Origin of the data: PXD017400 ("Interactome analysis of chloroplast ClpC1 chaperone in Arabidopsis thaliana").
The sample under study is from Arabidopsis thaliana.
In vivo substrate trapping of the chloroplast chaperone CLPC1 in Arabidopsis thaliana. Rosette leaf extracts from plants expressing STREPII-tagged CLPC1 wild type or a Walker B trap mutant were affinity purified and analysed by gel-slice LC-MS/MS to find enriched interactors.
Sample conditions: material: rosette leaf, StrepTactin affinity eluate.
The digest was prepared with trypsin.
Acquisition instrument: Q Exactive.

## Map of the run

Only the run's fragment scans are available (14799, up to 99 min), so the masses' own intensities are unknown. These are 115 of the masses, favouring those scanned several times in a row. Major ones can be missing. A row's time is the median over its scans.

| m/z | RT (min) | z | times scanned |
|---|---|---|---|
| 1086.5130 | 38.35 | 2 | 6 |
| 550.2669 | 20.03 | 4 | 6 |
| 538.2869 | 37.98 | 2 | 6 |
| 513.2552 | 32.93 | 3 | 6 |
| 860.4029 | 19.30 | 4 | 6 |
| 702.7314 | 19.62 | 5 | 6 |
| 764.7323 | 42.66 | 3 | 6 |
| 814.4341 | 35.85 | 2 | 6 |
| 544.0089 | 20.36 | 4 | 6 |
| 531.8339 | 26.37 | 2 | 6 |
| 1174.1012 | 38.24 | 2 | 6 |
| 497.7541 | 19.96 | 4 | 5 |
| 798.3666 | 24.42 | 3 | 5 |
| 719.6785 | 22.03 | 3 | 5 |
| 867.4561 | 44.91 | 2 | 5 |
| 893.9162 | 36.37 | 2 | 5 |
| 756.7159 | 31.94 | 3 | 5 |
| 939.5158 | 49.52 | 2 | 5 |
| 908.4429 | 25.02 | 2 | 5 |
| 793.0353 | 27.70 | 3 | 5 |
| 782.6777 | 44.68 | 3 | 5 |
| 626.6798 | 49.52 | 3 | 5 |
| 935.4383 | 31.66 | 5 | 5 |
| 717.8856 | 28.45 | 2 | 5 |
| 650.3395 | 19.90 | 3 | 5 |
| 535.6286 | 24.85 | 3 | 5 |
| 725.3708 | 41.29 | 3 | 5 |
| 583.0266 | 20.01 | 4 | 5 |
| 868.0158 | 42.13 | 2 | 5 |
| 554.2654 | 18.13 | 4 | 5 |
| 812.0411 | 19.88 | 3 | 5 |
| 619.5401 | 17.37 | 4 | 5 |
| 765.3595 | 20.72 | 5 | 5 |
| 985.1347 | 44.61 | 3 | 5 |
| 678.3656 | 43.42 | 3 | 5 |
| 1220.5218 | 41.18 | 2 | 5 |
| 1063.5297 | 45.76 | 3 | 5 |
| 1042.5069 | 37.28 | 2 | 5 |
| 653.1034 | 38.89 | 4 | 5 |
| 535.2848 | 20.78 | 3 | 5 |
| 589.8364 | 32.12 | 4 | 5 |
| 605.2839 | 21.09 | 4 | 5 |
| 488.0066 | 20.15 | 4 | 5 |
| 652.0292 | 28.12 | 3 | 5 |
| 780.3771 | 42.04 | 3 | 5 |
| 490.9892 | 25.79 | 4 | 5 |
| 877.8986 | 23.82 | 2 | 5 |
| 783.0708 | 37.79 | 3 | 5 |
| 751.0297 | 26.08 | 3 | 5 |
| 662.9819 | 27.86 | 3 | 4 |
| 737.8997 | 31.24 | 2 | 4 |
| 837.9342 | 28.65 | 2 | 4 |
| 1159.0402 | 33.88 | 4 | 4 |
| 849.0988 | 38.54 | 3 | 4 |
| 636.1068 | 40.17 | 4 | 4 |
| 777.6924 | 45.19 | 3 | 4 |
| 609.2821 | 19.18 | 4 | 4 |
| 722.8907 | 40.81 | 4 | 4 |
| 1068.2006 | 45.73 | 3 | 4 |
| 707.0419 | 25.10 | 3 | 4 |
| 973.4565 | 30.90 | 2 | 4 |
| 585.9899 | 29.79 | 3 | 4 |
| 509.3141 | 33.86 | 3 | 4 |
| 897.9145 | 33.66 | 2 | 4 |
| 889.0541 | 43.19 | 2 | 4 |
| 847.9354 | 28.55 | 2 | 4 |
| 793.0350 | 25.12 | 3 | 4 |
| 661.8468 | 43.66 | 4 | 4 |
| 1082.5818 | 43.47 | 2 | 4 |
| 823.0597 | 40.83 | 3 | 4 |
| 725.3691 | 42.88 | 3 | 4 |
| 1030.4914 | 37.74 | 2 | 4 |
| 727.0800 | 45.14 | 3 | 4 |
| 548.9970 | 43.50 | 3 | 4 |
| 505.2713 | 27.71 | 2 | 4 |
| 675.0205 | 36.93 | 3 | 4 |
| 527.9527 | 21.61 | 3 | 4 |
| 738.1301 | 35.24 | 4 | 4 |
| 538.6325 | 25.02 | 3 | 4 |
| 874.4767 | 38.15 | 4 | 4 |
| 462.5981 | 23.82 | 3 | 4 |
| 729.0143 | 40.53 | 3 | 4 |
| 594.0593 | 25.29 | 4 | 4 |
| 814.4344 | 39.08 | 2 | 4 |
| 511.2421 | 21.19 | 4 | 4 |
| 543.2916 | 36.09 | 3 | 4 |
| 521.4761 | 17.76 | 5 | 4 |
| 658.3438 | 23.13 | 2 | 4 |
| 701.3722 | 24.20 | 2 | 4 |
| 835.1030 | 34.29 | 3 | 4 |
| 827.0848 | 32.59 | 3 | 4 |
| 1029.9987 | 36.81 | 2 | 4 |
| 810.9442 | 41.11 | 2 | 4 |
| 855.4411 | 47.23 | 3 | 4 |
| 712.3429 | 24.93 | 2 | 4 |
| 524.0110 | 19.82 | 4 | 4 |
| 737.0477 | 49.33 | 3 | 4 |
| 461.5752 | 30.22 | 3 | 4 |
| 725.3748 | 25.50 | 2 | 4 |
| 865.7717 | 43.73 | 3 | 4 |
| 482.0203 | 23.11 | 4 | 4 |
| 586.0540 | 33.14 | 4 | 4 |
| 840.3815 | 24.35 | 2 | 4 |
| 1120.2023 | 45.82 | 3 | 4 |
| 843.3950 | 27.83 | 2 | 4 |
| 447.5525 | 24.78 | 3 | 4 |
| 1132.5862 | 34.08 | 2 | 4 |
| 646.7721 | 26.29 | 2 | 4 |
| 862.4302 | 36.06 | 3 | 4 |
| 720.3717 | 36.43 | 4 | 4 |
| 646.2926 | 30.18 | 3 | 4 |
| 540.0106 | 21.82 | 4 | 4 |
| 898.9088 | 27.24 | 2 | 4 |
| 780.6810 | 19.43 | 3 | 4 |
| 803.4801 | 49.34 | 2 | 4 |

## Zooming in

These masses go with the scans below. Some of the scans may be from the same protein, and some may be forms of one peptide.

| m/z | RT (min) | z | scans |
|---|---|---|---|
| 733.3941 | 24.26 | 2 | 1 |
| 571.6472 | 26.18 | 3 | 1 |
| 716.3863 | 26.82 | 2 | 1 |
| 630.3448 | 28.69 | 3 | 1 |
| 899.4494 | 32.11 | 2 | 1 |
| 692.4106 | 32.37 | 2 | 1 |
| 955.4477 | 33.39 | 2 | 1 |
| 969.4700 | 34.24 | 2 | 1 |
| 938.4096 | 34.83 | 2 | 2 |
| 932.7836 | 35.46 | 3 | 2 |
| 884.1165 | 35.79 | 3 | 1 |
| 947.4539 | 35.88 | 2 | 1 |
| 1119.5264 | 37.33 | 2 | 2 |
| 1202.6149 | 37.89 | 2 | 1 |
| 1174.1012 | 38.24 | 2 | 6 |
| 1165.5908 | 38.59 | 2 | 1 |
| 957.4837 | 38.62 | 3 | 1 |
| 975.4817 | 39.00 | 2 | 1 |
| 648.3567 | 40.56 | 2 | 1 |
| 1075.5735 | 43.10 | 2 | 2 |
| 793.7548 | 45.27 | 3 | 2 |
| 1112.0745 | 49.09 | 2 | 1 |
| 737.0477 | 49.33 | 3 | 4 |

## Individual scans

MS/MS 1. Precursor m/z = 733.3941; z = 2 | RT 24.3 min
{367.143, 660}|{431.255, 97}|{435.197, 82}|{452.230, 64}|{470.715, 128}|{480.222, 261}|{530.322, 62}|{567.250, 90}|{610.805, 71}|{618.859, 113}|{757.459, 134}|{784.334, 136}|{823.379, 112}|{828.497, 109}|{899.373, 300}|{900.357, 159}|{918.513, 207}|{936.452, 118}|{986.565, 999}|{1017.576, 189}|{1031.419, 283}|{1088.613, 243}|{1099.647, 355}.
Likeliest peptide: DNHISAAGGIVNAVK
Match probability: 0.99
From: Nicotinate-nucleotide pyrophosphorylase [carboxylating], chloroplastic (QPT, Q9ZU32)
Ions assigned: y11 986.565 | y12 1099.647 | b4 480.222 | y8 757.459 | b10 936.452 | y13(2+) 618.859 | b9 823.379 | y9 828.497 | b5 567.250 | b13(2+) 610.805 | a4 452.230

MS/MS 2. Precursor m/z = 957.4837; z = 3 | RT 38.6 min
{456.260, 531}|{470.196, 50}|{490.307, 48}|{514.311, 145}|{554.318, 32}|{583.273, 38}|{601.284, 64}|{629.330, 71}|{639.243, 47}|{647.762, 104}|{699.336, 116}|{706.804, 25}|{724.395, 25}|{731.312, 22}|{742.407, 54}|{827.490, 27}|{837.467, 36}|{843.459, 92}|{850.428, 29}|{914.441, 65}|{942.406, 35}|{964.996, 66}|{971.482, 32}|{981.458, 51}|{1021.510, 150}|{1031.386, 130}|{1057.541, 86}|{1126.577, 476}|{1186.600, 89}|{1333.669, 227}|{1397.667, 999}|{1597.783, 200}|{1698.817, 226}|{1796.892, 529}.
Likeliest peptide: ISTDTTPITIETSLPFTAHLC[Carbamidomethyl]DPPSR
Match probability: 0.90
From: Pyruvate dehydrogenase E1 component subunit alpha-1, mitochondrial (E1 ALPHA, P52901)
Ions assigned: y12 1397.667 | y4 456.260 | y20(2+) 1126.577 | y15 1698.817 | y14 1597.783 | y18(2+) 1021.510 | y12(2+) 699.336 | y16(2+) 914.441 | b6-H2O 601.284 | y8 981.458 | internal PITIE 554.318 | y6 731.312

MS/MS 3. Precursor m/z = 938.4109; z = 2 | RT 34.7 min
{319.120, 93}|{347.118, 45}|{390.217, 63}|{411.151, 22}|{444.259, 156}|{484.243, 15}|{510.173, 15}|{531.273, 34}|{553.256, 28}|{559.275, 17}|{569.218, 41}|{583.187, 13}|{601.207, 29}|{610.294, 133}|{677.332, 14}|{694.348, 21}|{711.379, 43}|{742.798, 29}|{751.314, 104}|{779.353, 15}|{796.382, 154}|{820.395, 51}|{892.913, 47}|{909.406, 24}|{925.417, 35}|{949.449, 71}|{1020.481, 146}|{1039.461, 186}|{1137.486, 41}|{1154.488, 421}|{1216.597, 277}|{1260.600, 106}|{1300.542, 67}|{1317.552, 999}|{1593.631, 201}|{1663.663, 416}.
Likeliest peptide: PEGC[Carbamidomethyl]TDPVAENFDPTAR
Match probability: 0.60
From: Ribulose bisphosphate carboxylase/oxygenase activase, chloroplastic (RCA, P10896), if the peptide is right
Ions assigned: b12 1317.552 | y11 1216.597 | y4 444.259 | y9 1020.481 | y8 949.449 | b12-NH3 1300.542 | y7 820.395 | y5 559.275

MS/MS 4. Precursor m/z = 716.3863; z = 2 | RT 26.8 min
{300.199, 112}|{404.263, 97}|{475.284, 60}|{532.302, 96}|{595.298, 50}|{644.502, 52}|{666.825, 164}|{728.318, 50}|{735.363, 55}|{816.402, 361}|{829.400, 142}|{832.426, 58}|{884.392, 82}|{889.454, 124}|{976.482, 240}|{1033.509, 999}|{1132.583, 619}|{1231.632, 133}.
Likeliest peptide: VTVVGSGNWGSVAAK
Match probability: 0.99
From: Glycerol-3-phosphate dehydrogenase [NAD(+)] 1, chloroplastic (DHAPRD, Q9SCX9)
Ions assigned: y11 1033.509 | y12 1132.583 | y10 976.482 | y13 1231.632 | y9 889.454 | y6 532.302 | y5 475.284 | y8 832.426

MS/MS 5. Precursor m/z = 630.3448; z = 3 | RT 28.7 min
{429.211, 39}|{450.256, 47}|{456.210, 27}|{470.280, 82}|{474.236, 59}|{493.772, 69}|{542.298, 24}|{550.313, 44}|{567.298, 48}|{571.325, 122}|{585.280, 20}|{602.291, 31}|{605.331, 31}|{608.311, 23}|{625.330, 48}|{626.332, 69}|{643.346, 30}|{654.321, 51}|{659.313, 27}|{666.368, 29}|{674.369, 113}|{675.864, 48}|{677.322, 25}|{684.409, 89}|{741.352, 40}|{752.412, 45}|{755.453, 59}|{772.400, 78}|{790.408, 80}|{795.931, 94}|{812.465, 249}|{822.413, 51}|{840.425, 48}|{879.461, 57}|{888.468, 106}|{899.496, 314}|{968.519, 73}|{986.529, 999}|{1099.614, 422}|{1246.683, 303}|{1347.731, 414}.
Likeliest peptide: IGQSGVTFISSGALTHSVK
Match probability: 0.99
From: Nicotinate-nucleotide pyrophosphorylase [carboxylating], chloroplastic (QPT, Q9ZU32)
Ions assigned: y10 986.529 | y11 1099.614 | y13 1347.731 | y9 899.496 | y12 1246.683 | y8 812.465 | y5 571.325 | y13(2+) 674.369 | y18(2+) 888.468 | y16(2+) 795.931 | y6 684.409 | y4 470.280 | b8 790.408 | b8-H2O 772.400 | y10-H2O 968.519 | y10(2+) 493.772 | y7 755.453 | y18-H2O(2+) 879.461 | b17(2+) 822.413 | b7-H2O 625.330 | y9(2+) 450.256 | y15(2+) 752.412 | y11(2+) 550.313 | b7 643.346 | b6 542.298

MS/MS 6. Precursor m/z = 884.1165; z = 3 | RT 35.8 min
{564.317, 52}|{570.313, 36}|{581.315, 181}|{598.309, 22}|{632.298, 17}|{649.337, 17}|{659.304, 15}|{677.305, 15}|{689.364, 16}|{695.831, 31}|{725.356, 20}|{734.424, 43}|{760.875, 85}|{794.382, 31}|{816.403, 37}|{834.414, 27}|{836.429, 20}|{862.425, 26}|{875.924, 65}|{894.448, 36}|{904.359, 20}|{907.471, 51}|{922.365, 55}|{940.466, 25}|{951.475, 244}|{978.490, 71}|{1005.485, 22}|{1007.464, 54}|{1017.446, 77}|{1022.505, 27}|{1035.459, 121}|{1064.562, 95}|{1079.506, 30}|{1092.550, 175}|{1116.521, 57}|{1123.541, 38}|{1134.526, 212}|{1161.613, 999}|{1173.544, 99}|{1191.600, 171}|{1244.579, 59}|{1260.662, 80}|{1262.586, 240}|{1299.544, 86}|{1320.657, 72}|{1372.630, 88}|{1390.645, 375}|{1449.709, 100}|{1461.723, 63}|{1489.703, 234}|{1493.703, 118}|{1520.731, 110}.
Likeliest peptide: ESSFYGGHGIVGAQVPLGC[Carbamidomethyl]GIAFAQK
Match probability: 0.90
From: Pyruvate dehydrogenase E1 component subunit alpha-1, mitochondrial (E1 ALPHA, P52901)
Ions assigned: y11 1161.613 | b14 1390.645 | y9 951.475 | b13 1262.586 | b15 1489.703 | b11 1134.526 | y11(2+) 581.315 | b10 1035.459 | b12-H2O 1173.544 | y10 1064.562 | b14-H2O 1372.630 | b10-H2O 1017.446 | a15 1461.723 | b13-H2O 1244.579 | b11-H2O 1116.521 | b9 922.365 | a10 1007.464 | y5 564.317 | y7 734.424 | y8 894.448 | b14(2+) 695.831 | internal PLGC[Carbamidomethyl]GI 598.309 | b9-H2O 904.359

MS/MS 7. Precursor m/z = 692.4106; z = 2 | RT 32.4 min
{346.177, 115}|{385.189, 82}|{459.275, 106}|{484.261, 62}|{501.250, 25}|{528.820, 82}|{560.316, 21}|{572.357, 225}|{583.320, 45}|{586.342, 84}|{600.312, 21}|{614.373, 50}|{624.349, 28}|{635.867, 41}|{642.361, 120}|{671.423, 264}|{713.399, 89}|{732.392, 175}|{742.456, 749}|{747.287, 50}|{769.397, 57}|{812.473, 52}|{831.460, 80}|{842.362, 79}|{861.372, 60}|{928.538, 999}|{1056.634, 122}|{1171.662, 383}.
Likeliest peptide: LVDKWAVLIGGGR
Match probability: 0.99
From: Nicotinate-nucleotide pyrophosphorylase [carboxylating], chloroplastic (QPT, Q9ZU32)
Ions assigned: y9 928.538 | y8 742.456 | y11 1171.662 | y7 671.423 | y6 572.357 | y10 1056.634 | b5 642.361 | y5 459.275 | b6 713.399 | y11(2+) 586.342 | y10(2+) 528.820 | b7 812.473 | y12(2+) 635.867 | b5-H2O 624.349 | internal DKWA 501.250

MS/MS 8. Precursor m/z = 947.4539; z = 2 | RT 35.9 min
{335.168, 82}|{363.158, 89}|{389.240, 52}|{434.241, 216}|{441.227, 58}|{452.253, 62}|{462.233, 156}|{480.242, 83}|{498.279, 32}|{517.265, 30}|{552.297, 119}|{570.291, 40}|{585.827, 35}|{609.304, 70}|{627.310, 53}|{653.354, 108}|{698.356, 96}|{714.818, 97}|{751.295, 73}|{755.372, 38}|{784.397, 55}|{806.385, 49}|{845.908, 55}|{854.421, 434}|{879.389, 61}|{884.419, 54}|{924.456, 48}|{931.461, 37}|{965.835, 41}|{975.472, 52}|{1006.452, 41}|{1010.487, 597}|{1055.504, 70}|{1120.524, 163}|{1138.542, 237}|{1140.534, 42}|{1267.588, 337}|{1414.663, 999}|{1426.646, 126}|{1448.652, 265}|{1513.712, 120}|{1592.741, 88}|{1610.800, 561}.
Likeliest peptide: EGPPVFEQPEMTYEKL
Match probability: 0.99
From: Ribulose bisphosphate carboxylase/oxygenase activase, chloroplastic (RCA, P10896)
Ions assigned: y11 1414.663 | y8 1010.487 | y13 1610.800 | y14(2+) 854.421 | y10 1267.588 | y9 1138.542 | y9-H2O 1120.524 | b5-H2O 462.233 | y12 1513.712 | y4 552.297 | y5 653.354 | internal PPVFEQ 698.356 | y13-H2O 1592.741 | b5 480.242 | internal PEMTYE 751.295 | b6-H2O 609.304 | a5 452.253 | y6 784.397 | y14-NH3(2+) 845.908 | b8 884.419 | b6 627.310 | y3 389.240 | internal PPVFE 570.291

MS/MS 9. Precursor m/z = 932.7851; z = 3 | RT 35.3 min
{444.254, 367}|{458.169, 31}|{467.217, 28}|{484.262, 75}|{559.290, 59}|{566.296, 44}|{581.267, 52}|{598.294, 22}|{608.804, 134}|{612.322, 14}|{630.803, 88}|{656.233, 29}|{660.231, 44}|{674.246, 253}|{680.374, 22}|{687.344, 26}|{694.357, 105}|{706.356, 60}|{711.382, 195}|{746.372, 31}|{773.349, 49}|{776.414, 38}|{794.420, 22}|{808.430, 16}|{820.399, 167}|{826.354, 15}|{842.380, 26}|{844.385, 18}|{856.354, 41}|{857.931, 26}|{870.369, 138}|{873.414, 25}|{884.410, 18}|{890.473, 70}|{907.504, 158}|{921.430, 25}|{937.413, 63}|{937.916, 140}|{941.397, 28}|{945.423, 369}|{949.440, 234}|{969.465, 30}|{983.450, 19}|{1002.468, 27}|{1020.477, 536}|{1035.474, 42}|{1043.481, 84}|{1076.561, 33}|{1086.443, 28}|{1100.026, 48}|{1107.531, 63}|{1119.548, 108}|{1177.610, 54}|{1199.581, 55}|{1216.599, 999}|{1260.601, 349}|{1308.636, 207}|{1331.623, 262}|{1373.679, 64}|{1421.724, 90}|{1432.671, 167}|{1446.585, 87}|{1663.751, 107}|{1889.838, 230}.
Likeliest peptide: GAQQVNLPVPEGC[Propionamide]TDPVAENFDPTAR
Match probability: 0.70
From: Ribulose bisphosphate carboxylase/oxygenase activase, chloroplastic (RCA, P10896), if the peptide is right
Ions assigned: y11 1216.599 | y9 1020.477 | y17(2+) 945.423 | y4 444.254 | y12 1331.623 | internal PEGC[Propionamide]TD 674.246 | y8 949.440 | y17 1889.838 | b7 711.382 | y7 820.399 | y13 1432.671 | b9 907.504 | y11(2+) 608.804 | y10 1119.548 | y15 1663.751 | b7-NH3 694.357 | y19(2+) 1043.481 | b9-NH3 890.473 | y6 706.356 | y5 559.290 | y11-NH3 1199.581 | b6-NH3 581.267 | y20(2+) 1100.026 | internal PEGC[Propionamide] 458.169 | y9-H2O 1002.468 | b6 598.294 | b8 808.430

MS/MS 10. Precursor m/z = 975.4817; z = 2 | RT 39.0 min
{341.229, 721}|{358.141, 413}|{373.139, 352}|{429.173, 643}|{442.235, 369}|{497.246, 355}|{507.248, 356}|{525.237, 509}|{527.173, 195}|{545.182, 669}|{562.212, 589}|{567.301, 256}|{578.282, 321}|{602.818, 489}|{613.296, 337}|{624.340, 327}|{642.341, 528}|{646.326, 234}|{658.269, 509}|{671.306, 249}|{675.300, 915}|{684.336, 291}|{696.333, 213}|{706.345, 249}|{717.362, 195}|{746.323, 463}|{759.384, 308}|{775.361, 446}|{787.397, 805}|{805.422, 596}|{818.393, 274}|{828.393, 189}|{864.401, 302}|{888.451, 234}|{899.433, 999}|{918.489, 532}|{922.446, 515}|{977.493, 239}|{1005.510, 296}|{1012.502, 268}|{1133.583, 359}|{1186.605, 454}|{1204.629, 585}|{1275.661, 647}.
Likeliest peptide: VQLAETYLSQAALGDANAD
Match probability: 0.90
From: Ribulose bisphosphate carboxylase/oxygenase activase, chloroplastic (RCA, P10896)
Ions assigned: y7 675.300 | b7-H2O 787.397 | y6-NH3 545.182 | b12 1275.661 | b7 805.422 | y6 562.212 | b11 1204.629 | b8 918.489 | b6 642.341 | y7-NH3 658.269 | y8 746.323 | b11-H2O 1186.605 | b10 1133.583 | internal ETYL 507.248 | y4-NH3 373.139 | b6-H2O 624.340 | b9 1005.510

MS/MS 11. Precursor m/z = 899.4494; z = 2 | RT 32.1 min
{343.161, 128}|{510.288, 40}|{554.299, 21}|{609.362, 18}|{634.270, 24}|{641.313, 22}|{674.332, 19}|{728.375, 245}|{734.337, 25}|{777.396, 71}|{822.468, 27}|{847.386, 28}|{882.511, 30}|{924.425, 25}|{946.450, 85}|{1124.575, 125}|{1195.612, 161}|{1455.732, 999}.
Likeliest peptide: NEVPYAC[Propionamide]QVNVLSYK
Match probability: 0.40
From: GTPase ERA-like, chloroplastic (At5g66470, Q8VZ74), if the peptide is right
Ions assigned: y12 1455.732 | y12(2+) 728.375 | y10 1195.612 | b3 343.161 | y9 1124.575 | y4 510.288 | y7 822.468 | y5 609.362

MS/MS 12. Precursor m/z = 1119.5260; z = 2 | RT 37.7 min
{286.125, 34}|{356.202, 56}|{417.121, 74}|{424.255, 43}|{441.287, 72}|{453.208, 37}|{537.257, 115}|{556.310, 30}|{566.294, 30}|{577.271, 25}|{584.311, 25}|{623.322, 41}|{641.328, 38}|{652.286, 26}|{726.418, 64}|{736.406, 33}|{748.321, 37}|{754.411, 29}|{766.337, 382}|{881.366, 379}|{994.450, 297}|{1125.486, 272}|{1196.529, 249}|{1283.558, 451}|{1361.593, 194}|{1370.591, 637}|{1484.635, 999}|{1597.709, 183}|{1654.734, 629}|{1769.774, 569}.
Likeliest peptide: GLAGGLN[Deamidated]GLNSSAMIDGGDFDGAK
Match probability: 0.98
From: Protochlorophyllide reductase B, chloroplastic (PORB, P21218)
Ions assigned: y15 1484.635 | y14 1370.591 | y17 1654.734 | y18 1769.774 | y13 1283.558 | y8 766.337 | y9 881.366 | y10 994.450 | y11 1125.486 | y12 1196.529 | y16 1597.709 | a9 726.418 | b8-H2O 623.322 | b8 641.328 | y8-H2O 748.321 | b9-H2O 736.406 | a7 556.310 | b7-H2O 566.294 | b9 754.411 | y6 652.286 | b7 584.311

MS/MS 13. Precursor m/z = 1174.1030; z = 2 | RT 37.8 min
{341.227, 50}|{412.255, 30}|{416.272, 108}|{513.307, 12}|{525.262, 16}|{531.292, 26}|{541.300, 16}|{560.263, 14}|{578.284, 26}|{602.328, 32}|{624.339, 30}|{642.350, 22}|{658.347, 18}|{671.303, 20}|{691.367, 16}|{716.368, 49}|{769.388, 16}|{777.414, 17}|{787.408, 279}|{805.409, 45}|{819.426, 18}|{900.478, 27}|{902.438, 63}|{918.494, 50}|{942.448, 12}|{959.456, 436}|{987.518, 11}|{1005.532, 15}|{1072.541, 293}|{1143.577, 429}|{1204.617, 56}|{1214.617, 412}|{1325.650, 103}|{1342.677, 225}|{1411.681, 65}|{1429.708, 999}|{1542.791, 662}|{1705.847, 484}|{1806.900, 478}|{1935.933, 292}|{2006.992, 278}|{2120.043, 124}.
Compared with scan 10, this peptide measures about 397.24 Da heavier. Recurring here: that scan's b6, b7, b8, b9 and b11. Moved by the same mass: that scan's y6 to 959.456 (y10 here), y7 to 1072.541 (y11 here), y8 to 1143.577 (y12 here).
Likeliest peptide: VQLAETYLSQAALGDANADAIGR
Match probability: 0.99
From: Ribulose bisphosphate carboxylase/oxygenase activase, chloroplastic (RCA, P10896)
Ions assigned: y15 1429.708 | y16 1542.791 | y17 1705.847 | y18 1806.900 | y10 959.456 | y12 1143.577 | y13 1214.617 | y11 1072.541 | y19 1935.933 | y8 787.408 | y20 2006.992 | y14 1342.677 | y21 2120.043 | y14-NH3 1325.650 | y15-H2O 1411.681 | y9 902.438 | b11 1204.617 | b8 918.494 | y7 716.368 | b7 805.409 | y6 602.328 | b6-H2O 624.339 | b4 412.255 | b8-H2O 900.478 | y5 531.292 | b6 642.350 | a7 777.414 | y8-H2O 769.388 | b5 541.300 | b9 1005.532 | a5 513.307 | b9-H2O 987.518

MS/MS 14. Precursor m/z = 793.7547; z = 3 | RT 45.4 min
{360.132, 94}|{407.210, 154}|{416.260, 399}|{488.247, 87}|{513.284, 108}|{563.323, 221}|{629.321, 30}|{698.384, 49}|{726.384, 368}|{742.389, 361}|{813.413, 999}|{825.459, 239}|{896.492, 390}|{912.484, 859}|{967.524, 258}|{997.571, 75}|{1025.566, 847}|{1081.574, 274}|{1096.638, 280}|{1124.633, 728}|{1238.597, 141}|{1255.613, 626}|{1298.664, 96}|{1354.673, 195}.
Likeliest peptide: RTETPLDVLVC[Propionamide]NAAVYFPTAK
Match probability: 0.90
From: Protochlorophyllide reductase B, chloroplastic (PORB, P21218)
Ions assigned: b7 813.413 | b8 912.484 | b9 1025.566 | b10 1124.633 | y11 1255.613 | y8 896.492 | y6 726.384 | b13(2+) 742.389 | a10 1096.638 | y10 1081.574 | y9 967.524 | y7 825.459 | y5 563.323 | y12 1354.673 | b7(2+) 407.210 | y11-NH3 1238.597 | b9(2+) 513.284 | b11 1298.664 | internal C[Propionamide]NA 360.132 | b4 488.247 | a9 997.571 | b6 698.384

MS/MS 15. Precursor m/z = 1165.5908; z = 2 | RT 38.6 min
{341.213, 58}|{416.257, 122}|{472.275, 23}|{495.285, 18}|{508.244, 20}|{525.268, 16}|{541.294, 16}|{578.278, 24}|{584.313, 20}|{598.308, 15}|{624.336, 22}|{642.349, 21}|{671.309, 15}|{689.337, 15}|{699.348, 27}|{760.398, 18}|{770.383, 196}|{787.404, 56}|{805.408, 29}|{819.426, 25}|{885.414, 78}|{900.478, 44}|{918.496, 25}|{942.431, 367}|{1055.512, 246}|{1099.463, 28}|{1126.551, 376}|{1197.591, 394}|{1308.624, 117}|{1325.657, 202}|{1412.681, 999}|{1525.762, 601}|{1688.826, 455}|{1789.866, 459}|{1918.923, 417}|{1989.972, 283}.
Against scan 13, the neutral mass is about 17.02 Da lighter. Recurring here: scan 13's b5, b6, b7 and b8. Shifted by that mass: scan 13's y7 to 699.348, y8 to 770.383, y9 to 885.414, y10 to 942.431, y11 to 1055.512.
Likeliest peptide: VQLAETYLSQAALGDAN[Ammonia-loss]ADAIGR
Match probability: 0.70
From: Ribulose bisphosphate carboxylase/oxygenase activase, chloroplastic (RCA, P10896), if the peptide is right
Ions assigned: y15 1412.681 | y16 1525.762 | y18 1789.866 | y17 1688.826 | y19 1918.923 | y13 1197.591 | y12 1126.551 | y10 942.431 | y20 1989.972 | y11 1055.512 | y14 1325.657 | y8 770.383 | y4 416.257 | y14-NH3 1308.624 | y9 885.414 | b3 341.213 | b7-H2O 787.404 | b8-H2O 900.478 | b7 805.408 | y7 699.348 | b8 918.496 | b6-H2O 624.336 | b6 642.349 | y6-H2O 584.313 | b5 541.294

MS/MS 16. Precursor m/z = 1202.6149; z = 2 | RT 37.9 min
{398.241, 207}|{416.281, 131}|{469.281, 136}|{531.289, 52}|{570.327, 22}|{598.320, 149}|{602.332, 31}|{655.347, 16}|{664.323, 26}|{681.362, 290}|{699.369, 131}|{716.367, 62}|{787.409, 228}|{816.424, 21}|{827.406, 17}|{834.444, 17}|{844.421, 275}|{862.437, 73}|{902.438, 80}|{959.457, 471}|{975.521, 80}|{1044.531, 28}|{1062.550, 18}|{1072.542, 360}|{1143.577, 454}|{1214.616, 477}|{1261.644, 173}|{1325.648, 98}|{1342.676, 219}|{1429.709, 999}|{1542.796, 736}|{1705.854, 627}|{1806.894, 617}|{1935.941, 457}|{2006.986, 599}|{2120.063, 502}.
Relative to scan 13, the neutral mass is about 57.02 Da heavier. Shared peaks include scan 13's y14, y15, y16, y17, y18, y19, y20 and y21. Moved by the same mass: scan 13's b4 to 469.281, b5 to 598.320, b6 to 699.369, b7 to 862.437, b8 to 975.521.
Likeliest peptide: [Carbamidomethyl]-VQLAETYLSQAALGDANADAIGR
Match probability: 0.70
From: Ribulose bisphosphate carboxylase/oxygenase activase, chloroplastic (RCA, P10896), if the peptide is right
Ions assigned: y15 1429.709 | y16 1542.796 | y17 1705.854 | y18 1806.894 | y20 2006.986 | y21 2120.063 | y13 1214.616 | y10 959.457 | y19 1935.941 | y12 1143.577 | y11 1072.542 | b6-H2O 681.362 | b7-H2O 844.421 | y8 787.409 | y14 1342.676 | b3 398.241 | b11 1261.644 | b5 598.320 | b4 469.281 | b6 699.369 | y14-NH3 1325.648 | b8 975.521 | y9 902.438 | b7 862.437 | y7 716.367 | y5 531.289 | y6 602.332 | b9-H2O 1044.531 | a5 570.327 | b9 1062.550

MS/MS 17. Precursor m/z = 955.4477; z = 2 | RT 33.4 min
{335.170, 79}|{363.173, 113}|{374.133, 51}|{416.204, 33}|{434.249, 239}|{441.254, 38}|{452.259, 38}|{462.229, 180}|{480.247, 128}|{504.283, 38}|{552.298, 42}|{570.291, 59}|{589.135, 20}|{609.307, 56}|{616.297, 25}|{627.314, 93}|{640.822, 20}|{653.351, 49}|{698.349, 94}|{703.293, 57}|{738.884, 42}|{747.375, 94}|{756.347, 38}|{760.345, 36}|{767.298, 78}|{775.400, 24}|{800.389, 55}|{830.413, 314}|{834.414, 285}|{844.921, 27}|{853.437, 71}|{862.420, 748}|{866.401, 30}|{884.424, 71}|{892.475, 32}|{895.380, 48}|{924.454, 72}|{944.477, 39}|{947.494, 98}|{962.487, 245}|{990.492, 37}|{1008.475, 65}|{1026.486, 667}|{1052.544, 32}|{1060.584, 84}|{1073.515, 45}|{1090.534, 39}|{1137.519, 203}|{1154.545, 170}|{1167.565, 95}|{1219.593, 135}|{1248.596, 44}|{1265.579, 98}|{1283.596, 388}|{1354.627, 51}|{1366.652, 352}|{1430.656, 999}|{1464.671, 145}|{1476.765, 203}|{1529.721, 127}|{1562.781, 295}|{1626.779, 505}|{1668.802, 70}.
Compared with scan 8, this peptide measures about 15.99 Da heavier. Recurring here: scan 8's b5, b6, b8, y4 and y5. Moved by the same mass: that scan's y6 to 800.389, y8 to 1026.486, y9 to 1154.545, y10 to 1283.596, y11 to 1430.656.
Likeliest peptide: EGPPVFEQPEM[Oxidation]TYEKL
Match probability: 0.99
From: Ribulose bisphosphate carboxylase/oxygenase activase, chloroplastic (RCA, P10896)
Ions assigned: y11 1430.656 | y14(2+) 862.420 | y8 1026.486 | y13 1626.779 | y10 1283.596 | y11-CH4SO 1366.652 | y13-CH4SO 1562.781 | y8-CH4SO 962.487 | y9-NH3 1137.519 | y9 1154.545 | y10-CH4SO 1219.593 | b5 480.247 | y12 1529.721 | b4-H2O 363.173 | y10-H2O 1265.579 | internal PPVFEQ 698.349 | b6 627.314 | internal PEM[Oxidation]TYE 767.298 | b8 884.424 | y8-H2O 1008.475 | internal PPVFE 570.291 | b6-H2O 609.307 | y6 800.389 | y5 653.351 | y4 552.298 | internal PPVF 441.254 | b8-H2O 866.401

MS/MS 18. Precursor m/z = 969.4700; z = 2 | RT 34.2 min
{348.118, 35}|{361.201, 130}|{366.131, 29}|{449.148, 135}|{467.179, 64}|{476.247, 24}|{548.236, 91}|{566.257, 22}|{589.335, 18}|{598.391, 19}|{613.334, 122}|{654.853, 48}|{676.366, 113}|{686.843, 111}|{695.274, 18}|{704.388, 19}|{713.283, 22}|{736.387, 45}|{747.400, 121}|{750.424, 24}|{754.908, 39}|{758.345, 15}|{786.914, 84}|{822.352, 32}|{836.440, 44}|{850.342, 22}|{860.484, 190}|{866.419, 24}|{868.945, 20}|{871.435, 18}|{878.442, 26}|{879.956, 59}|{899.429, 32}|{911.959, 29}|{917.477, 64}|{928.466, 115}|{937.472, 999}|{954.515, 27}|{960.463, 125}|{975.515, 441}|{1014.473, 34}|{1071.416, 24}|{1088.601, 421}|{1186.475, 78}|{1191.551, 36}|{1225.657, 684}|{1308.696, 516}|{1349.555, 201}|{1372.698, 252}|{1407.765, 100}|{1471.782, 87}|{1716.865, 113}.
Likeliest peptide: DSYTVM[Oxidation]HLDLASLDSVR
Match probability: 0.99
From: Protochlorophyllide reductase B, chloroplastic (PORB, P21218) (or a close relative)
Ions assigned: precursor-CH4SO(2+) 937.472 | y11 1225.657 | y12-CH4SO 1308.696 | y9 975.515 | y10 1088.601 | y12 1372.698 | y8 860.484 | precursor-H2O(2+) 960.463 | y11(2+) 613.334 | y7 747.400 | y6 676.366 | y12(2+) 686.843 | y13-CH4SO 1407.765 | b5-H2O 548.236 | y13 1471.782 | y14(2+) 786.914 | b4 467.179 | y16-CH4SO(2+) 879.956 | y12-CH4SO(2+) 654.853 | y13(2+) 736.387 | y14-CH4SO(2+) 754.908 | b10 1191.551 | b3-H2O 348.118 | b8-CH4SO 899.429 | a7 822.352 | b3 366.131 | y16(2+) 911.959 | y4 476.247 | b6 713.283 | b7 850.342 | b5 566.257 | y13-CH4SO(2+) 704.388 | b6-H2O 695.274 | y5 589.335

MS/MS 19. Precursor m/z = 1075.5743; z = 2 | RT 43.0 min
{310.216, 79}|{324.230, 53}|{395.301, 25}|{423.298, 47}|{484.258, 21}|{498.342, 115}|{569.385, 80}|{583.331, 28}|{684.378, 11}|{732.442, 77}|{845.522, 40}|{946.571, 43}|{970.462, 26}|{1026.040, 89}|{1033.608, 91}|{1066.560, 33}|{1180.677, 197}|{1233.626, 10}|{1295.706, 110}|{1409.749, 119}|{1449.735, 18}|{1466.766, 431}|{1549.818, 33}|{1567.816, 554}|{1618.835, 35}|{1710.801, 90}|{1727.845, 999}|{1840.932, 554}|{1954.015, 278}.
Likeliest peptide: VPIIC[Carbamidomethyl]TGNDFSTLYAPLIR
Match probability: 0.99
From: Ribulose bisphosphate carboxylase/oxygenase activase, chloroplastic (RCA, P10896)
Ions assigned: y15 1727.845 | y14 1567.816 | y16 1840.932 | y13 1466.766 | y17 1954.015 | y10 1180.677 | y12 1409.749 | y4 498.342 | y11 1295.706 | y9 1033.608 | y18(2+) 1026.040 | y5 569.385 | b3 310.216 | y6 732.442 | internal PII 324.230 | b4 423.298 | y8 946.571 | y7 845.522 | precursor-H2O(2+) 1066.560 | y14-H2O 1549.818 | b5 583.331 | b9 970.462 | a4 395.301 | internal PIIC[Carbamidomethyl] 484.258 | y13-NH3 1449.735 | b6 684.378

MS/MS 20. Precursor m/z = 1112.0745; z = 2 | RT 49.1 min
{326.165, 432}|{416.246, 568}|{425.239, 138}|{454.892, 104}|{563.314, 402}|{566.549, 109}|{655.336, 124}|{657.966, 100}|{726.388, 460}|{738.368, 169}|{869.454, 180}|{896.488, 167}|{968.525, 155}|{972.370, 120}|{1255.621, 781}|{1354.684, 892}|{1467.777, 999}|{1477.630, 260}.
Likeliest peptide: TETPLDVLVC[Propionamide]NAAVYFPTAK
Match probability: 0.35
From: Protochlorophyllide reductase B, chloroplastic (PORB, P21218), if the peptide is right
Ions assigned: y13 1467.777 | y12 1354.684 | y11 1255.621 | y4 416.246 | y6 726.388 | y5 563.314 | b8 869.454 | b7-H2O 738.368 | y8 896.488 | b9 968.525 | internal PLDV 425.239

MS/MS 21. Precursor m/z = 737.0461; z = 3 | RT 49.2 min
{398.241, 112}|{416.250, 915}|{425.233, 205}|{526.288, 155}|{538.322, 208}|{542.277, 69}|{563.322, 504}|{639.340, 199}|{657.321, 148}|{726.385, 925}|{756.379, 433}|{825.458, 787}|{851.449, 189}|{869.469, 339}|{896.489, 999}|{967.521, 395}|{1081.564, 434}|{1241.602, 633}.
Relative to scan 14, this peptide measures about 170.13 Da lighter. Recurring here: scan 14's y5, y6, y7, y8, y9 and y10.
Likeliest peptide: TETPLDVLVC[Carbamidomethyl]NAAVYFPTAK
Match probability: 0.99
From: Protochlorophyllide reductase B, chloroplastic (PORB, P21218)
Ions assigned: y8 896.489 | y6 726.385 | y4 416.250 | y7 825.458 | y11 1241.602 | y5 563.322 | y10 1081.564 | b7 756.379 | y9 967.521 | b8 869.469 | internal PLDVL 538.322 | b8-H2O 851.449 | b6 657.321 | y4-H2O 398.241 | b5 542.277

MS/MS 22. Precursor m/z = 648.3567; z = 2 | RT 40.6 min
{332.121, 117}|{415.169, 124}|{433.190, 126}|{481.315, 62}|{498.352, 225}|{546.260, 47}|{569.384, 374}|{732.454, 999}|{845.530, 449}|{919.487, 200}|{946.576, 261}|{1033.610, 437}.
Compared with scan 19, the neutral mass is about 854.44 Da lighter. The peaks in common include scan 19's y5, y6, y7, y8 and y9.
Likeliest peptide: DFSTLYAPLIR
Match probability: 0.99
From: Ribulose bisphosphate carboxylase/oxygenase activase, chloroplastic (RCA, P10896)
Ions assigned: y6 732.454 | y7 845.530 | y9 1033.610 | y5 569.384 | y8 946.576 | y4-NH3 481.315 | b5-H2O 546.260

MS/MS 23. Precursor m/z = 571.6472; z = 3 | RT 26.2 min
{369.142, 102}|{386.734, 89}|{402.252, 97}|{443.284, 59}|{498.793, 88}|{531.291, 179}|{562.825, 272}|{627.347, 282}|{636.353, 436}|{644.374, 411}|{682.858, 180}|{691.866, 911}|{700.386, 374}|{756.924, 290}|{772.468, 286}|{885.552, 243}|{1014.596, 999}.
Likeliest peptide: EALQEQELKLEQVR
Match probability: 0.99
From: At3g26990 (At3g26990, Q66GK1)
Ions assigned: y8 1014.596 | y11-NH3(2+) 691.866 | y10(2+) 636.353 | y5 644.374 | y11(2+) 700.386 | y12(2+) 756.924 | y6 772.468 | y5-NH3 627.347 | y9-H2O(2+) 562.825 | y7 885.552 | y4 531.291 | y3 402.252 | y6(2+) 386.734 | y8-H2O(2+) 498.793 | y7(2+) 443.284

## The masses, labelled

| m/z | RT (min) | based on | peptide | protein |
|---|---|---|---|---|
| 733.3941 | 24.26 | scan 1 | DNHISAAGGIVNAVK | QPT |
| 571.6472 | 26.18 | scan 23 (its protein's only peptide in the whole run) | EALQEQELKLEQVR | At3g26990 (Q66GK1) (rests on one peptide) |
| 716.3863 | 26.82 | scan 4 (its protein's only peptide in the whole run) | VTVVGSGNWGSVAAK | DHAPRD (rests on one peptide) |
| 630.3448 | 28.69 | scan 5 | IGQSGVTFISSGALTHSVK | QPT |
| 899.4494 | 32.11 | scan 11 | NEVPYAC[Propionamide]QVNVLSYK (only a guess) | At5g66470, if the peptide is right |
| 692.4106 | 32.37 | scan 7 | LVDKWAVLIGGGR | QPT |
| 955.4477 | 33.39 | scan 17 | EGPPVFEQPEM[Oxidation]TYEKL | RCA |
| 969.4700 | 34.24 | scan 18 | DSYTVM[Oxidation]HLDLASLDSVR | PORB (or a close relative) |
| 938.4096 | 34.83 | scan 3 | PEGC[Carbamidomethyl]TDPVAENFDPTAR (uncertain) | RCA, if the peptide is right |
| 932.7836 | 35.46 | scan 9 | GAQQVNLPVPEGC[Propionamide]TDPVAENFDPTAR (uncertain) | RCA, if the peptide is right |
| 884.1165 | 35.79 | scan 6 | ESSFYGGHGIVGAQVPLGC[Carbamidomethyl]GIAFAQK | E1 ALPHA |
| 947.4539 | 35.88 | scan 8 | EGPPVFEQPEMTYEKL | RCA |
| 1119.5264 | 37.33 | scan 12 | GLAGGLN[Deamidated]GLNSSAMIDGGDFDGAK | PORB |
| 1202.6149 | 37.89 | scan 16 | [Carbamidomethyl]-VQLAETYLSQAALGDANADAIGR (uncertain) | RCA, if the peptide is right |
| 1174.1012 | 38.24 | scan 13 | VQLAETYLSQAALGDANADAIGR | RCA |
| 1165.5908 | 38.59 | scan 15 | VQLAETYLSQAALGDAN[Ammonia-loss]ADAIGR (uncertain) | RCA, if the peptide is right |
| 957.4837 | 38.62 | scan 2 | ISTDTTPITIETSLPFTAHLC[Carbamidomethyl]DPPSR | E1 ALPHA |
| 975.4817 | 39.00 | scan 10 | VQLAETYLSQAALGDANAD | RCA |
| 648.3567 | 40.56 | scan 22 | DFSTLYAPLIR | RCA |
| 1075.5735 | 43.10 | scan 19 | VPIIC[Carbamidomethyl]TGNDFSTLYAPLIR | RCA |
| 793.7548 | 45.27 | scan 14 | RTETPLDVLVC[Propionamide]NAAVYFPTAK | PORB |
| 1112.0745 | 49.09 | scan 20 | TETPLDVLVC[Propionamide]NAAVYFPTAK (only a guess) | PORB, if the peptide is right |
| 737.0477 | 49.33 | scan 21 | TETPLDVLVC[Carbamidomethyl]NAAVYFPTAK | PORB |

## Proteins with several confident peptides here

- Scans 1, 5 and 7: 3 peptides of Nicotinate-nucleotide pyrophosphorylase [carboxylating], chloroplastic (QPT, Q9ZU32). These scans cover residues 179-191, 205-219 and 307-325 of its 348 residues.
- Scans 2 and 6: 2 peptides of Pyruvate dehydrogenase E1 component subunit alpha-1, mitochondrial (E1 ALPHA, P52901). These scans cover residues 25-50 and 157-182 of its 389 residues.
- Scans 8, 10, 13, 17, 19 and 22: 5 peptides of Ribulose bisphosphate carboxylase/oxygenase activase, chloroplastic (RCA, P10896). These scans cover residues 278-296, 378-393 and 410-432 of its 474 residues. Scans 3, 9, 15 and 16 may belong here too.
- Scans 12, 14, 18 and 21: 4 peptides of Protochlorophyllide reductase B, chloroplastic (PORB, P21218). These scans cover residues 138-154, 162-182 and 251-274 of its 401 residues. 1 of the peptides could also come from a close relative. Scan 20 may belong here too.